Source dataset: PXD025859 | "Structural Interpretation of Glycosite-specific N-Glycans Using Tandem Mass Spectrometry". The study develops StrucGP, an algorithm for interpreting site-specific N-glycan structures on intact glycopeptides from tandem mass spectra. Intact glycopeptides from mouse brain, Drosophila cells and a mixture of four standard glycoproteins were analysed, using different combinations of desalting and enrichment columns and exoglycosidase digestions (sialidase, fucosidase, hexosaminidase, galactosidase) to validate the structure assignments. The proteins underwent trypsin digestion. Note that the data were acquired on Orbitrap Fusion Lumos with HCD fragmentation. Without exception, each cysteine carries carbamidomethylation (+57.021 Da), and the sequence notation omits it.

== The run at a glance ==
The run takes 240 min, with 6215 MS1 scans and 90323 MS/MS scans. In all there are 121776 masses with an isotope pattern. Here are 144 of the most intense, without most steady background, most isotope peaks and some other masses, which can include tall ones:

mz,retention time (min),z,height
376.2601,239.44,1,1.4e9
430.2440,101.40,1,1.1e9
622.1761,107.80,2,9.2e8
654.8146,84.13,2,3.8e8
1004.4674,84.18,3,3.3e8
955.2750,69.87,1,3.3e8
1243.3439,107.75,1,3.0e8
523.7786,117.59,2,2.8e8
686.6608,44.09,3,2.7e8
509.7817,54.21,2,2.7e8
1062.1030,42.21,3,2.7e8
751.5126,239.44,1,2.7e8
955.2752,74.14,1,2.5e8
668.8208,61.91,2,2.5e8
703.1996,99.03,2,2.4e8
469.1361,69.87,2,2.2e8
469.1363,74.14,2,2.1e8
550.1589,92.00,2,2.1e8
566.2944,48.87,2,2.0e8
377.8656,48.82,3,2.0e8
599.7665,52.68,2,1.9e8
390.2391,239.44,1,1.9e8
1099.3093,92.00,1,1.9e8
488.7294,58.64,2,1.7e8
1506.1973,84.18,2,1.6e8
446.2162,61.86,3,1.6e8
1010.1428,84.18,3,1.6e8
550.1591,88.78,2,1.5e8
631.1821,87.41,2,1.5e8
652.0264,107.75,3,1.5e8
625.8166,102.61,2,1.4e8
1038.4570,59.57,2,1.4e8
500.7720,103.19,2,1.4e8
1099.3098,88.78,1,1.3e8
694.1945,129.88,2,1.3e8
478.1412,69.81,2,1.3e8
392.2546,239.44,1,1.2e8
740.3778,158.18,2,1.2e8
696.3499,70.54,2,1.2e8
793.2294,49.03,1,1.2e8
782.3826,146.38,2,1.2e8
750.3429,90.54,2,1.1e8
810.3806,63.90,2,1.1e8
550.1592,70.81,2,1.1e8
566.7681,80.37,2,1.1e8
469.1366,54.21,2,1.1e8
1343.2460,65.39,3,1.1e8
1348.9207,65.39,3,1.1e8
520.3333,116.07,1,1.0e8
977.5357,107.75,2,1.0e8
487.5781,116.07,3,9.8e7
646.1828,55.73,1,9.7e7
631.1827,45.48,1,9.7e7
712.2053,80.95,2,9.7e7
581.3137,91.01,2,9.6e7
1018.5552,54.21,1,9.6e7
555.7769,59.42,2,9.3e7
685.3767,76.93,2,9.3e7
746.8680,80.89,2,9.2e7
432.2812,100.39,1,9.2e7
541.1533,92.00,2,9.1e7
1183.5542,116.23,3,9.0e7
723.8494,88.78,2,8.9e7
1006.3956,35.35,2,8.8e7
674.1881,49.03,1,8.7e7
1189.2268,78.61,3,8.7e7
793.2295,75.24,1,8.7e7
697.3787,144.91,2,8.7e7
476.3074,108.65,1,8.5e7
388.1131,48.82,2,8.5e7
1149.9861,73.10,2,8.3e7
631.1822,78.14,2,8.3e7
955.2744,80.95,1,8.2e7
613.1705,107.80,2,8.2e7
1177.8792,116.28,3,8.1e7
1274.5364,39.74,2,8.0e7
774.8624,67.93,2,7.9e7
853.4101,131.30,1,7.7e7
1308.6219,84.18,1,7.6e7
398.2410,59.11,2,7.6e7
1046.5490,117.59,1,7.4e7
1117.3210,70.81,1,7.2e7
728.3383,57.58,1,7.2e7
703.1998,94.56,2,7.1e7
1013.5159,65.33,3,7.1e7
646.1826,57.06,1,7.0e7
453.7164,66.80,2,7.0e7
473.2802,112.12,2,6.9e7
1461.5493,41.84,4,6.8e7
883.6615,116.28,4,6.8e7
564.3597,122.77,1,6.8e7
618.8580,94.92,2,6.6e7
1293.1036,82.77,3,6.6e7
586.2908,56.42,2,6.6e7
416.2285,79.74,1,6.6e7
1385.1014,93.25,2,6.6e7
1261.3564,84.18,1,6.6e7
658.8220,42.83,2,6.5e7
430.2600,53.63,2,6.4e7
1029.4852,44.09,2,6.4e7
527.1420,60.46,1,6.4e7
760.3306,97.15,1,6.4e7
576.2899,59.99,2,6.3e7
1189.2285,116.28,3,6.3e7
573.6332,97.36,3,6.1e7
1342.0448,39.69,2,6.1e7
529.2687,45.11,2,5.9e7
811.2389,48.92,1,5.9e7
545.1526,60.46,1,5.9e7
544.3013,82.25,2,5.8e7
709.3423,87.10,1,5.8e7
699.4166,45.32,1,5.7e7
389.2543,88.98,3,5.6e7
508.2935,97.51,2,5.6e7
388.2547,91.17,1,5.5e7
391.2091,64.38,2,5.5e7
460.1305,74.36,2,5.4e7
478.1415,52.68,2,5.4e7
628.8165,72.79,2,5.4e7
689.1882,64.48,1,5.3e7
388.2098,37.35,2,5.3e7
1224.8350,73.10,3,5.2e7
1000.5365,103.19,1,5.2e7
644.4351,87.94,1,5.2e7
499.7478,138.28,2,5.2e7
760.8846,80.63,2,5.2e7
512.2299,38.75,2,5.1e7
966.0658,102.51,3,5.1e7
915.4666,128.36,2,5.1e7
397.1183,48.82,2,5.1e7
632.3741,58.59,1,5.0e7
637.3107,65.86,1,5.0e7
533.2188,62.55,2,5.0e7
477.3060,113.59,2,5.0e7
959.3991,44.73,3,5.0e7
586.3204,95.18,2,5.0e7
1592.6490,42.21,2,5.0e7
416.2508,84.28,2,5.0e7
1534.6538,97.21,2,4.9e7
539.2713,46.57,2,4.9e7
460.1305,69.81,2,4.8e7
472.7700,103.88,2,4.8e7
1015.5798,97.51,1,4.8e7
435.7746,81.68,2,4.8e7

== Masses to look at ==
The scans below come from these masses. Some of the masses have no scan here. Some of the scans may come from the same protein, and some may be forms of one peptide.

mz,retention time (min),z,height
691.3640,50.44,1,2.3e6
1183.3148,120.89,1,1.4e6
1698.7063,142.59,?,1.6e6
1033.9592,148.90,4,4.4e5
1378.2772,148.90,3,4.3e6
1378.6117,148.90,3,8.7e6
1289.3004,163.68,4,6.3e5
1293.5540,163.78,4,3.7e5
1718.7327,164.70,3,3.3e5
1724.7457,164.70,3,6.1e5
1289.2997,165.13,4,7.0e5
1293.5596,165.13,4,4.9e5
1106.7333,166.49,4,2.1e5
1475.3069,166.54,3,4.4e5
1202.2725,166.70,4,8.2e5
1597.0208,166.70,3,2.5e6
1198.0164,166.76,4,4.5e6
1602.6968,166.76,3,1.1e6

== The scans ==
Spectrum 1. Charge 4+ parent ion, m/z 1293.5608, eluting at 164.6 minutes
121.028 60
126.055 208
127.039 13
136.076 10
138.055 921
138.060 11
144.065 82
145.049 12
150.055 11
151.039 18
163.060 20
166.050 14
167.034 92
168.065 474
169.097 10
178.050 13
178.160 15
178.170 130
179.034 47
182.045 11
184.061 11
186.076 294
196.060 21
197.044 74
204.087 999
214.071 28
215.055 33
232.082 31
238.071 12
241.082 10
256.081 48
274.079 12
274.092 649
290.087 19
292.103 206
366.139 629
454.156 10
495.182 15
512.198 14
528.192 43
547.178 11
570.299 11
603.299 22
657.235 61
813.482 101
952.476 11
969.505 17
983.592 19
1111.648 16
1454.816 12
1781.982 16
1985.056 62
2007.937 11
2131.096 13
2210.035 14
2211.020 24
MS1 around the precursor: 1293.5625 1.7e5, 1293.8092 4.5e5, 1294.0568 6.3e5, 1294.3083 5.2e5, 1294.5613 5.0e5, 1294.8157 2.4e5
Candidates, best first: {"NNVTEIQGIPGAASGLIK, glycosylated (about 3389 Da of glycan, composition uncertain)": "90%"}
Matched peaks: 138.055 -> HexNAc fragment oxonium, 144.065 -> HexNAc fragment oxonium, 168.065 -> HexNAc-2H2O oxonium, 186.076 -> HexNAc-H2O oxonium, 204.087 -> HexNAc oxonium, 274.092 -> NeuAc-H2O oxonium, 292.103 -> NeuAc oxonium, 366.139 -> HexHexNAc oxonium, 512.198 -> HexHexNAcFuc oxonium, 528.192 -> Hex2HexNAc oxonium, 657.235 -> HexHexNAcNeuAc oxonium, 813.482 -> y9, 952.476 -> b9-NH3, 969.505 -> b9, 983.592 -> y11, 1111.648 -> y12, 1454.816 -> y15, 1781.982 -> Y0, 1985.056 -> Y1, 2131.096 -> Y1+Fuc

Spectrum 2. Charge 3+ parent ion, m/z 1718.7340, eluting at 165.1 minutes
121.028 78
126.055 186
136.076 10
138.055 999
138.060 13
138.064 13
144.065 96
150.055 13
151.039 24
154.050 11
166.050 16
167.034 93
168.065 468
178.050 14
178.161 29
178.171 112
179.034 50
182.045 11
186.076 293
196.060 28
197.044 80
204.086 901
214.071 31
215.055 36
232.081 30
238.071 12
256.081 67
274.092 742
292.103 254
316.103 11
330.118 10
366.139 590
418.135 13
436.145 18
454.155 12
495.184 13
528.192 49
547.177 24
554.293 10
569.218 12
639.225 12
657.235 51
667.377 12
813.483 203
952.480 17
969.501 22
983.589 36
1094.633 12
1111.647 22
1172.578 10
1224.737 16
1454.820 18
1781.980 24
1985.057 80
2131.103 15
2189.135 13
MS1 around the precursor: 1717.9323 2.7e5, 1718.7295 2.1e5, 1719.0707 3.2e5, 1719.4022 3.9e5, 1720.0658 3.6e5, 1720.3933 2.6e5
Candidates, best first: {"NN[Glycan:HexNAc6Hex7Fuc1NeuAc3]VTEIQGIPGAASGLIK": "90%"}
Matched peaks: 138.055 -> HexNAc fragment oxonium, 144.065 -> HexNAc fragment oxonium, 168.065 -> HexNAc-2H2O oxonium, 186.076 -> HexNAc-H2O oxonium, 204.086 -> HexNAc oxonium, 274.092 -> NeuAc-H2O oxonium, 292.103 -> NeuAc oxonium, 366.139 -> HexHexNAc oxonium, 528.192 -> Hex2HexNAc oxonium, 657.235 -> HexHexNAcNeuAc oxonium, 813.483 -> y9, 952.480 -> b9-NH3, 969.501 -> b9, 983.589 -> y11, 1111.647 -> y12, 1224.737 -> y13, 1454.820 -> y15, 1781.980 -> Y0, 1985.057 -> Y1, 2131.103 -> Y1+Fuc

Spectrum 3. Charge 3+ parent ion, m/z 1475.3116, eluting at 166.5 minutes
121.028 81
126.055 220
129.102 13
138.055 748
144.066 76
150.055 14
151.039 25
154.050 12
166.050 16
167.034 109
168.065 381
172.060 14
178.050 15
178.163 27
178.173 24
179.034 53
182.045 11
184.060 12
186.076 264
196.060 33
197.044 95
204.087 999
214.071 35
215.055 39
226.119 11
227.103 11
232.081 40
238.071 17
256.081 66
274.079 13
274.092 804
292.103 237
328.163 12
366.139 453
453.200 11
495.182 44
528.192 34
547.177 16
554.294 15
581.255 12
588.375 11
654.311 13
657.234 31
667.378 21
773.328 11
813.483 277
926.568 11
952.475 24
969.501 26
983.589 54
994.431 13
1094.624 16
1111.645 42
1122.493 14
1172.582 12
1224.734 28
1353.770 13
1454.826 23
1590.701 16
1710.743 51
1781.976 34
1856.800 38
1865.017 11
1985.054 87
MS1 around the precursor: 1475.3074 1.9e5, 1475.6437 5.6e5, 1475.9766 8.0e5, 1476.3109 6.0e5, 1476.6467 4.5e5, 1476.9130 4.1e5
Candidates, best first: {"NNVTEIQGIPGAASGLIK with an N-glycan of about 2642 Da, composition not settled": "90%"}
Matched peaks: 129.102 -> y1-H2O, 138.055 -> HexNAc fragment oxonium, 144.066 -> HexNAc fragment oxonium, 168.065 -> HexNAc-2H2O oxonium, 186.076 -> HexNAc-H2O oxonium, 204.087 -> HexNAc oxonium, 226.119 -> PGA internal, 274.092 -> NeuAc-H2O oxonium, 292.103 -> NeuAc oxonium, 328.163 -> b3, 366.139 -> HexHexNAc oxonium, 528.192 -> Hex2HexNAc oxonium, 588.375 -> y6, 654.311 -> b6-NH3, 657.234 -> HexHexNAcNeuAc oxonium, 813.483 -> y9, 926.568 -> y10, 952.475 -> b9-NH3, 969.501 -> b9, 983.589 -> y11, 1094.624 -> y12-NH3, 1111.645 -> y12, 1224.734 -> y13, 1353.770 -> y14, 1454.826 -> y15, 1781.976 -> Y0, 1985.054 -> Y1

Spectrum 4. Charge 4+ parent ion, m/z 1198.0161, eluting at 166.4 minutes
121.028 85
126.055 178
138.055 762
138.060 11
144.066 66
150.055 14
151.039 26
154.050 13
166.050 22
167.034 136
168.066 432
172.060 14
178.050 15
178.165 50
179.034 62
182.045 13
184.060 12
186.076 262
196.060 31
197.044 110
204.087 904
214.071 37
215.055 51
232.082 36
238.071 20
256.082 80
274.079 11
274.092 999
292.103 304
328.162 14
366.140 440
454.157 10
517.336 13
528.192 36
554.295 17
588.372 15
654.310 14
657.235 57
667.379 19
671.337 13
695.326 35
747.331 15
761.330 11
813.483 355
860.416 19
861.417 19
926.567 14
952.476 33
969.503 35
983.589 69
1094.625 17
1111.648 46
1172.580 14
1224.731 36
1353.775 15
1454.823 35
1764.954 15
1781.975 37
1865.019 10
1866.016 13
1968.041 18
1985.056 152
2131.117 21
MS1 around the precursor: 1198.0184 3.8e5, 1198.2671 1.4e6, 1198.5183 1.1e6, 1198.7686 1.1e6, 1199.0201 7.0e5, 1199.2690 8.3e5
Candidates, best first: {"NN[Glycan:HexNAc5Hex6Fuc1NeuAc3]VTEIQGIPGAASGLIK": "90%"}
Matched peaks: 138.055 -> HexNAc fragment oxonium, 144.066 -> HexNAc fragment oxonium, 168.066 -> HexNAc-2H2O oxonium, 186.076 -> HexNAc-H2O oxonium, 204.087 -> HexNAc oxonium, 274.092 -> NeuAc-H2O oxonium, 292.103 -> NeuAc oxonium, 328.162 -> b3, 366.140 -> HexHexNAc oxonium, 517.336 -> y5, 528.192 -> Hex2HexNAc oxonium, 588.372 -> y6, 654.310 -> b6-NH3, 657.235 -> HexHexNAcNeuAc oxonium, 671.337 -> b6, 813.483 -> y9, 926.567 -> y10, 952.476 -> b9-NH3, 969.503 -> b9, 983.589 -> y11, 1094.625 -> y12-NH3, 1111.648 -> y12, 1224.731 -> y13, 1353.775 -> y14, 1454.823 -> y15, 1781.975 -> Y0, 1985.056 -> Y1, 2131.117 -> Y1+Fuc

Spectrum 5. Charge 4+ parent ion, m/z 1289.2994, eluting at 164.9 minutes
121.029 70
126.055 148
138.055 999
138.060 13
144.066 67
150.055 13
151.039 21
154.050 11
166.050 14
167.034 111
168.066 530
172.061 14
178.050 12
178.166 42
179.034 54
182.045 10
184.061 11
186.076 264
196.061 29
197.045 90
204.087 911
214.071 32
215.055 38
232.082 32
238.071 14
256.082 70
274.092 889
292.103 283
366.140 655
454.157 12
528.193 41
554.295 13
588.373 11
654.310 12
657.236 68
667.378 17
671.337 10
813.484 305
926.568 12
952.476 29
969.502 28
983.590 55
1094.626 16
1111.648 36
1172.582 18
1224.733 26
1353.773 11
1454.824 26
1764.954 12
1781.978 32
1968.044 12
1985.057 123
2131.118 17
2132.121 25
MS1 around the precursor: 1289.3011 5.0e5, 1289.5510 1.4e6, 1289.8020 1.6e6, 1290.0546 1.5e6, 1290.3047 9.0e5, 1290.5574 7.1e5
Candidates, best first: {"NN[Glycan:HexNAc6Hex7Fuc1NeuAc3]VTEIQGIPGAASGLIK": "90%"}
Matched peaks: 138.055 -> HexNAc fragment oxonium, 144.066 -> HexNAc fragment oxonium, 168.066 -> HexNAc-2H2O oxonium, 186.076 -> HexNAc-H2O oxonium, 204.087 -> HexNAc oxonium, 274.092 -> NeuAc-H2O oxonium, 292.103 -> NeuAc oxonium, 366.140 -> HexHexNAc oxonium, 528.193 -> Hex2HexNAc oxonium, 588.373 -> y6, 654.310 -> b6-NH3, 657.236 -> HexHexNAcNeuAc oxonium, 671.337 -> b6, 813.484 -> y9, 926.568 -> y10, 952.476 -> b9-NH3, 969.502 -> b9, 983.590 -> y11, 1094.626 -> y12-NH3, 1111.648 -> y12, 1224.733 -> y13, 1353.773 -> y14, 1454.824 -> y15, 1781.978 -> Y0, 1985.057 -> Y1, 2131.118 -> Y1+Fuc, 2132.121 -> Y1+Fuc M+1

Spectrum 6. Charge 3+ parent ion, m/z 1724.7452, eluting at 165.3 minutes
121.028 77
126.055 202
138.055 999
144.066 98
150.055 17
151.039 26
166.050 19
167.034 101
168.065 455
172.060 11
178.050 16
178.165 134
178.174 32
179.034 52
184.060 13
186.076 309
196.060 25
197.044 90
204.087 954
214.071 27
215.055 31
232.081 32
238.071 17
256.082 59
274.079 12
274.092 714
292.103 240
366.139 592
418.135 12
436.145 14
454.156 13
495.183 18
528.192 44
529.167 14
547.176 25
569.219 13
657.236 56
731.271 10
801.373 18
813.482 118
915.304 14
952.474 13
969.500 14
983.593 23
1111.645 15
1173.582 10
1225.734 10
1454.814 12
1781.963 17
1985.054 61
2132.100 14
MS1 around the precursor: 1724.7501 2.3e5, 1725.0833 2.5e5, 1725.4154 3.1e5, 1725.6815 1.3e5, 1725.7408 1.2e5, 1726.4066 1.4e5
Candidates, best first: {"NNVTEIQGIPGAASGLIK, glycosylated (about 3389 Da of glycan, composition uncertain), taking the precursor as the M+1 isotope peak": "90%"}
Matched peaks: 138.055 -> HexNAc fragment oxonium, 144.066 -> HexNAc fragment oxonium, 168.065 -> HexNAc-2H2O oxonium, 186.076 -> HexNAc-H2O oxonium, 204.087 -> HexNAc oxonium, 274.092 -> NeuAc-H2O oxonium, 292.103 -> NeuAc oxonium, 366.139 -> HexHexNAc oxonium, 528.192 -> Hex2HexNAc oxonium, 657.236 -> HexHexNAcNeuAc oxonium, 813.482 -> y9, 952.474 -> b9-NH3, 969.500 -> b9, 983.593 -> y11, 1111.645 -> y12, 1454.814 -> y15, 1781.963 -> Y0, 1985.054 -> Y1

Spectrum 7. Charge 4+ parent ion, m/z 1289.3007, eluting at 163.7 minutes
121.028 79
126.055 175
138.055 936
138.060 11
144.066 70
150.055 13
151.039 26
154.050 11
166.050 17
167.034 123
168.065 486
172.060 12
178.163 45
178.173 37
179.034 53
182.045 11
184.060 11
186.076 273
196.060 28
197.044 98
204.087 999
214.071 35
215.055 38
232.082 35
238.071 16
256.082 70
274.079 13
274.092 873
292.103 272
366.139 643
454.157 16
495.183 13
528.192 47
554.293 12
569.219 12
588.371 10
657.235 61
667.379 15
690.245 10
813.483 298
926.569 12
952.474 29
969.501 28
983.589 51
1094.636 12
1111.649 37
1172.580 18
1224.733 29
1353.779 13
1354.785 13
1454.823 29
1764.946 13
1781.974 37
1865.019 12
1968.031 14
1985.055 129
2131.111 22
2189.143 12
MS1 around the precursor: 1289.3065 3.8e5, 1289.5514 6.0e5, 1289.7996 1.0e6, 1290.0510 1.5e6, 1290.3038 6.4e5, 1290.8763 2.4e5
Candidates, best first: {"NN[Glycan:HexNAc6Hex7Fuc1NeuAc3]VTEIQGIPGAASGLIK": "90%"}
Matched peaks: 138.055 -> HexNAc fragment oxonium, 144.066 -> HexNAc fragment oxonium, 168.065 -> HexNAc-2H2O oxonium, 186.076 -> HexNAc-H2O oxonium, 204.087 -> HexNAc oxonium, 274.092 -> NeuAc-H2O oxonium, 292.103 -> NeuAc oxonium, 366.139 -> HexHexNAc oxonium, 528.192 -> Hex2HexNAc oxonium, 588.371 -> y6, 657.235 -> HexHexNAcNeuAc oxonium, 813.483 -> y9, 926.569 -> y10, 952.474 -> b9-NH3, 969.501 -> b9, 983.589 -> y11, 1111.649 -> y12, 1224.733 -> y13, 1353.779 -> y14, 1354.785 -> y14 M+1, 1454.823 -> y15, 1781.974 -> Y0, 1985.055 -> Y1, 2131.111 -> Y1+Fuc

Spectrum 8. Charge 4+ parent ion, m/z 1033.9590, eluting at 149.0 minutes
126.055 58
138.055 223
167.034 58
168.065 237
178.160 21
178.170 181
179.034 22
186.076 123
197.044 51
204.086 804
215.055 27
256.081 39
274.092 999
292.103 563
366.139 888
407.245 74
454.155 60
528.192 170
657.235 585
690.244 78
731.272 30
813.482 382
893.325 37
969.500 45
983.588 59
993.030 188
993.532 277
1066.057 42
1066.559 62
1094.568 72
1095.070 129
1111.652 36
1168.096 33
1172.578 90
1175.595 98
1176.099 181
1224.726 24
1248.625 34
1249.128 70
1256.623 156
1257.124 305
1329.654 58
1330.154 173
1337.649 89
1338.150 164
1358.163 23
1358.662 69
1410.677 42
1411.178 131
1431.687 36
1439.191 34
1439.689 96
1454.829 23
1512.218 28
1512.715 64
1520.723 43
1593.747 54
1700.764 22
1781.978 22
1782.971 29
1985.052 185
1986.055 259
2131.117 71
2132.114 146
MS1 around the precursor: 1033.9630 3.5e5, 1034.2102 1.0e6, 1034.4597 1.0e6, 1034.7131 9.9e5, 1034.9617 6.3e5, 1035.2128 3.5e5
Candidates, best first: {"NN[Glycan:HexNAc4Hex5Fuc1NeuAc2]VTEIQGIPGAASGLIK": "90%"}
Matched peaks: 138.055 -> HexNAc fragment oxonium, 168.065 -> HexNAc-2H2O oxonium, 186.076 -> HexNAc-H2O oxonium, 204.086 -> HexNAc oxonium, 274.092 -> NeuAc-H2O oxonium, 292.103 -> NeuAc oxonium, 366.139 -> HexHexNAc oxonium, 407.245 -> y9++, 528.192 -> Hex2HexNAc oxonium, 657.235 -> HexHexNAcNeuAc oxonium, 813.482 -> y9, 969.500 -> b9, 983.588 -> y11, 993.030 -> Y1++, 993.532 -> Y1++ M+1, 1066.057 -> Y1+Fuc++, 1066.559 -> b10, 1094.568 -> Y2++, 1095.070 -> Y2++ M+1, 1111.652 -> y12, 1175.595 -> Y3++, 1176.099 -> Y3++ M+1, 1224.726 -> y13, 1248.625 -> b13-NH3, 1256.623 -> Y4++, 1257.124 -> Y4++ M+1, 1337.649 -> Y5++, 1338.150 -> Y5++ M+1, 1454.829 -> y15, 1781.978 -> Y0, 1782.971 -> Y0 M+1, 1985.052 -> Y1, 1986.055 -> Y1 M+1, 2131.117 -> Y1+Fuc, 2132.114 -> Y1+Fuc M+1

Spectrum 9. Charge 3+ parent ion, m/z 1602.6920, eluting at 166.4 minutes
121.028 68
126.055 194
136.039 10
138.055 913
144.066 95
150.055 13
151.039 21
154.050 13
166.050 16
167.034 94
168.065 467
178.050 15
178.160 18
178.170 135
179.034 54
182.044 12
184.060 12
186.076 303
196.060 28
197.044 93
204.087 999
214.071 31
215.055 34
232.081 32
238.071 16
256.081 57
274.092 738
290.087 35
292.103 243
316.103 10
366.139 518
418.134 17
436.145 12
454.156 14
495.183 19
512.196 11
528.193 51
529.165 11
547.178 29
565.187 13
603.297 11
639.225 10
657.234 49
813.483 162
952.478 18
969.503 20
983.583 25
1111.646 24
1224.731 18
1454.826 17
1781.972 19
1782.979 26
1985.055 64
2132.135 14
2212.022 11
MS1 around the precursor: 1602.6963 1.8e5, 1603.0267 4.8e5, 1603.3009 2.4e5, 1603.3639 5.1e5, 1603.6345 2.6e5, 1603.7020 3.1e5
Candidates, best first: {"NNVTEIQGIPGAASGLIK with an N-glycan of about 3024 Da, composition not settled": "90%"}
Matched peaks: 138.055 -> HexNAc fragment oxonium, 144.066 -> HexNAc fragment oxonium, 168.065 -> HexNAc-2H2O oxonium, 186.076 -> HexNAc-H2O oxonium, 204.087 -> HexNAc oxonium, 274.092 -> NeuAc-H2O oxonium, 292.103 -> NeuAc oxonium, 366.139 -> HexHexNAc oxonium, 512.196 -> HexHexNAcFuc oxonium, 528.193 -> Hex2HexNAc oxonium, 657.234 -> HexHexNAcNeuAc oxonium, 813.483 -> y9, 952.478 -> b9-NH3, 969.503 -> b9, 983.583 -> y11, 1111.646 -> y12, 1224.731 -> y13, 1454.826 -> y15, 1781.972 -> Y0, 1782.979 -> Y0 M+1, 1985.055 -> Y1

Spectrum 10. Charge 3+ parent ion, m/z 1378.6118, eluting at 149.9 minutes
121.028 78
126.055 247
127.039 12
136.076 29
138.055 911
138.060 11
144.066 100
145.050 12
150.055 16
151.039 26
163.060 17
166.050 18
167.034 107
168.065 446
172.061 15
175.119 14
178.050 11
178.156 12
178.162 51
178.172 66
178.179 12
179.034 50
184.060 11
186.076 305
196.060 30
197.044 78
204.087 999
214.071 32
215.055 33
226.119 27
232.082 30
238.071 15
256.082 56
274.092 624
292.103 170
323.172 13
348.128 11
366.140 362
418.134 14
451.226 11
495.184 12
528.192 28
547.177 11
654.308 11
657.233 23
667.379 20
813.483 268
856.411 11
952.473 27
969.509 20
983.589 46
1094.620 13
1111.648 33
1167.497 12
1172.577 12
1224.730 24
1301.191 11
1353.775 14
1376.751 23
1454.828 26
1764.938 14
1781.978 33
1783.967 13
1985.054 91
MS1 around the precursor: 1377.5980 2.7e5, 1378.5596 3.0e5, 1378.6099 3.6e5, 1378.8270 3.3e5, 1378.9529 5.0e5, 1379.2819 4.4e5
Candidates, best first: {"NNVTEIQGIPGAASGLIK with an N-glycan of about 2352 Da, composition not settled": "90%"}
Matched peaks: 138.055 -> HexNAc fragment oxonium, 144.066 -> HexNAc fragment oxonium, 168.065 -> HexNAc-2H2O oxonium, 186.076 -> HexNAc-H2O oxonium, 204.087 -> HexNAc oxonium, 226.119 -> PGA internal, 274.092 -> NeuAc-H2O oxonium, 292.103 -> NeuAc oxonium, 366.140 -> HexHexNAc oxonium, 528.192 -> Hex2HexNAc oxonium, 654.308 -> b6-NH3, 657.233 -> HexHexNAcNeuAc oxonium, 813.483 -> y9, 856.411 -> b8, 952.473 -> b9-NH3, 969.509 -> b9, 983.589 -> y11, 1094.620 -> y12-NH3, 1111.648 -> y12, 1224.730 -> y13, 1353.775 -> y14, 1454.828 -> y15, 1781.978 -> Y0, 1985.054 -> Y1

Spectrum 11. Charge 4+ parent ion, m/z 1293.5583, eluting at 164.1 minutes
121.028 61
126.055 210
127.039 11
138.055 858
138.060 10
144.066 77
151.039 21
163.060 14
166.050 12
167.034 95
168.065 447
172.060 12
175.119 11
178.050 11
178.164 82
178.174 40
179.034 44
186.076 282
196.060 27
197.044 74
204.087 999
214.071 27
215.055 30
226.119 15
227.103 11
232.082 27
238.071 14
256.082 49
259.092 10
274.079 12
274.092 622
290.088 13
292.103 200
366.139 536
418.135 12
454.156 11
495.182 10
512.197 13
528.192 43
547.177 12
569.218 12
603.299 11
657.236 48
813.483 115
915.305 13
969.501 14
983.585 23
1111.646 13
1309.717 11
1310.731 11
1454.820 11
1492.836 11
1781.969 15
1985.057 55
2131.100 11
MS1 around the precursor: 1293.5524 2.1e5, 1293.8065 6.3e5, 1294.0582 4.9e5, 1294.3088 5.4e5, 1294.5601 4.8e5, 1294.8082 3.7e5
Candidates, best first: {"NNVTEIQGIPGAASGLIK plus an N-glycan near 3389 Da; its composition is open": "90%"}
Matched peaks: 138.055 -> HexNAc fragment oxonium, 144.066 -> HexNAc fragment oxonium, 168.065 -> HexNAc-2H2O oxonium, 186.076 -> HexNAc-H2O oxonium, 204.087 -> HexNAc oxonium, 226.119 -> PGA internal, 274.092 -> NeuAc-H2O oxonium, 292.103 -> NeuAc oxonium, 366.139 -> HexHexNAc oxonium, 512.197 -> HexHexNAcFuc oxonium, 528.192 -> Hex2HexNAc oxonium, 657.236 -> HexHexNAcNeuAc oxonium, 813.483 -> y9, 969.501 -> b9, 983.585 -> y11, 1111.646 -> y12, 1454.820 -> y15, 1781.969 -> Y0, 1985.057 -> Y1, 2131.100 -> Y1+Fuc

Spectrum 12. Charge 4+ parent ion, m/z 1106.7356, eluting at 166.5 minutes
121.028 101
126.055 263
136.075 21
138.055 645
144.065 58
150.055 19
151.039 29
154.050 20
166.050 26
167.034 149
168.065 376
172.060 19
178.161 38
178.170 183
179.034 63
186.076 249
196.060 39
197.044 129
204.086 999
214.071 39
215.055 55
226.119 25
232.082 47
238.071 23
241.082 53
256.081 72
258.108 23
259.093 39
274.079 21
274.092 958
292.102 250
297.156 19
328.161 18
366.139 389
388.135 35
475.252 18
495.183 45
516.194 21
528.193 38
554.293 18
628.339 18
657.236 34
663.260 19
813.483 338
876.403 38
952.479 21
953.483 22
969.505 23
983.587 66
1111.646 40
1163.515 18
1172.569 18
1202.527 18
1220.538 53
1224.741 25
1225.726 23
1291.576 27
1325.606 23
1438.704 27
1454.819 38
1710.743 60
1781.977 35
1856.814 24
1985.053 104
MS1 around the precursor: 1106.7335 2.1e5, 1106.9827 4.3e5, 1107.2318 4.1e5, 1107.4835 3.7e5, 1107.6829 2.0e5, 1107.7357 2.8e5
Candidates, best first: {"NN[Glycan:HexNAc4Hex5Fuc1NeuAc3]VTEIQGIPGAASGLIK": "90%"}
Matched peaks: 138.055 -> HexNAc fragment oxonium, 144.065 -> HexNAc fragment oxonium, 168.065 -> HexNAc-2H2O oxonium, 186.076 -> HexNAc-H2O oxonium, 204.086 -> HexNAc oxonium, 226.119 -> PGA internal, 274.092 -> NeuAc-H2O oxonium, 292.102 -> NeuAc oxonium, 297.156 -> PGAA internal, 328.161 -> b3, 366.139 -> HexHexNAc oxonium, 528.193 -> Hex2HexNAc oxonium, 657.236 -> HexHexNAcNeuAc oxonium, 813.483 -> y9, 952.479 -> b9-NH3, 953.483 -> b9-NH3 M+1, 969.505 -> b9, 983.587 -> y11, 1111.646 -> y12, 1224.741 -> y13, 1454.819 -> y15, 1781.977 -> Y0, 1985.053 -> Y1

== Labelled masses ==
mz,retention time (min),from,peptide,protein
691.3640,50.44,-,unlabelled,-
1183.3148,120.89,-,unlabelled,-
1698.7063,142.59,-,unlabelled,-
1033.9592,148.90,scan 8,NN[Glycan:HexNAc4Hex5Fuc1NeuAc2]VTEIQGIPGAASGLIK,Slc12a5
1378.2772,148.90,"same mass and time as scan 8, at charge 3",NN[Glycan:HexNAc4Hex5Fuc1NeuAc2]VTEIQGIPGAASGLIK,Slc12a5
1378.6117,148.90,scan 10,"NNVTEIQGIPGAASGLIK, glycosylated (about 2352 Da of glycan, composition uncertain)",Slc12a5
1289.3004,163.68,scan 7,NN[Glycan:HexNAc6Hex7Fuc1NeuAc3]VTEIQGIPGAASGLIK,Slc12a5
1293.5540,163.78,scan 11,NNVTEIQGIPGAASGLIK plus an N-glycan near 3389 Da; its composition is open,Slc12a5
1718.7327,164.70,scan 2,NN[Glycan:HexNAc6Hex7Fuc1NeuAc3]VTEIQGIPGAASGLIK,Slc12a5
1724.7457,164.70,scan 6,"NNVTEIQGIPGAASGLIK with an N-glycan of about 3389 Da, composition not settled, taking the precursor as the M+1 isotope peak",Slc12a5
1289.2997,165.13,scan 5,NN[Glycan:HexNAc6Hex7Fuc1NeuAc3]VTEIQGIPGAASGLIK,Slc12a5
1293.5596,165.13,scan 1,NNVTEIQGIPGAASGLIK plus an N-glycan near 3389 Da; its composition is open,Slc12a5
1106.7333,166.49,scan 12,NN[Glycan:HexNAc4Hex5Fuc1NeuAc3]VTEIQGIPGAASGLIK,Slc12a5
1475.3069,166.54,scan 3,"NNVTEIQGIPGAASGLIK with an N-glycan of about 2642 Da, composition not settled",Slc12a5
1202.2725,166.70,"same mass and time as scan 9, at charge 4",NNVTEIQGIPGAASGLIK carrying about 3024 Da of N-glycan of unsettled composition,Slc12a5
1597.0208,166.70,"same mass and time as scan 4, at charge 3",NN[Glycan:HexNAc5Hex6Fuc1NeuAc3]VTEIQGIPGAASGLIK,Slc12a5
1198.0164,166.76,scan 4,NN[Glycan:HexNAc5Hex6Fuc1NeuAc3]VTEIQGIPGAASGLIK,Slc12a5
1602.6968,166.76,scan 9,"NNVTEIQGIPGAASGLIK, glycosylated (about 3024 Da of glycan, composition uncertain)",Slc12a5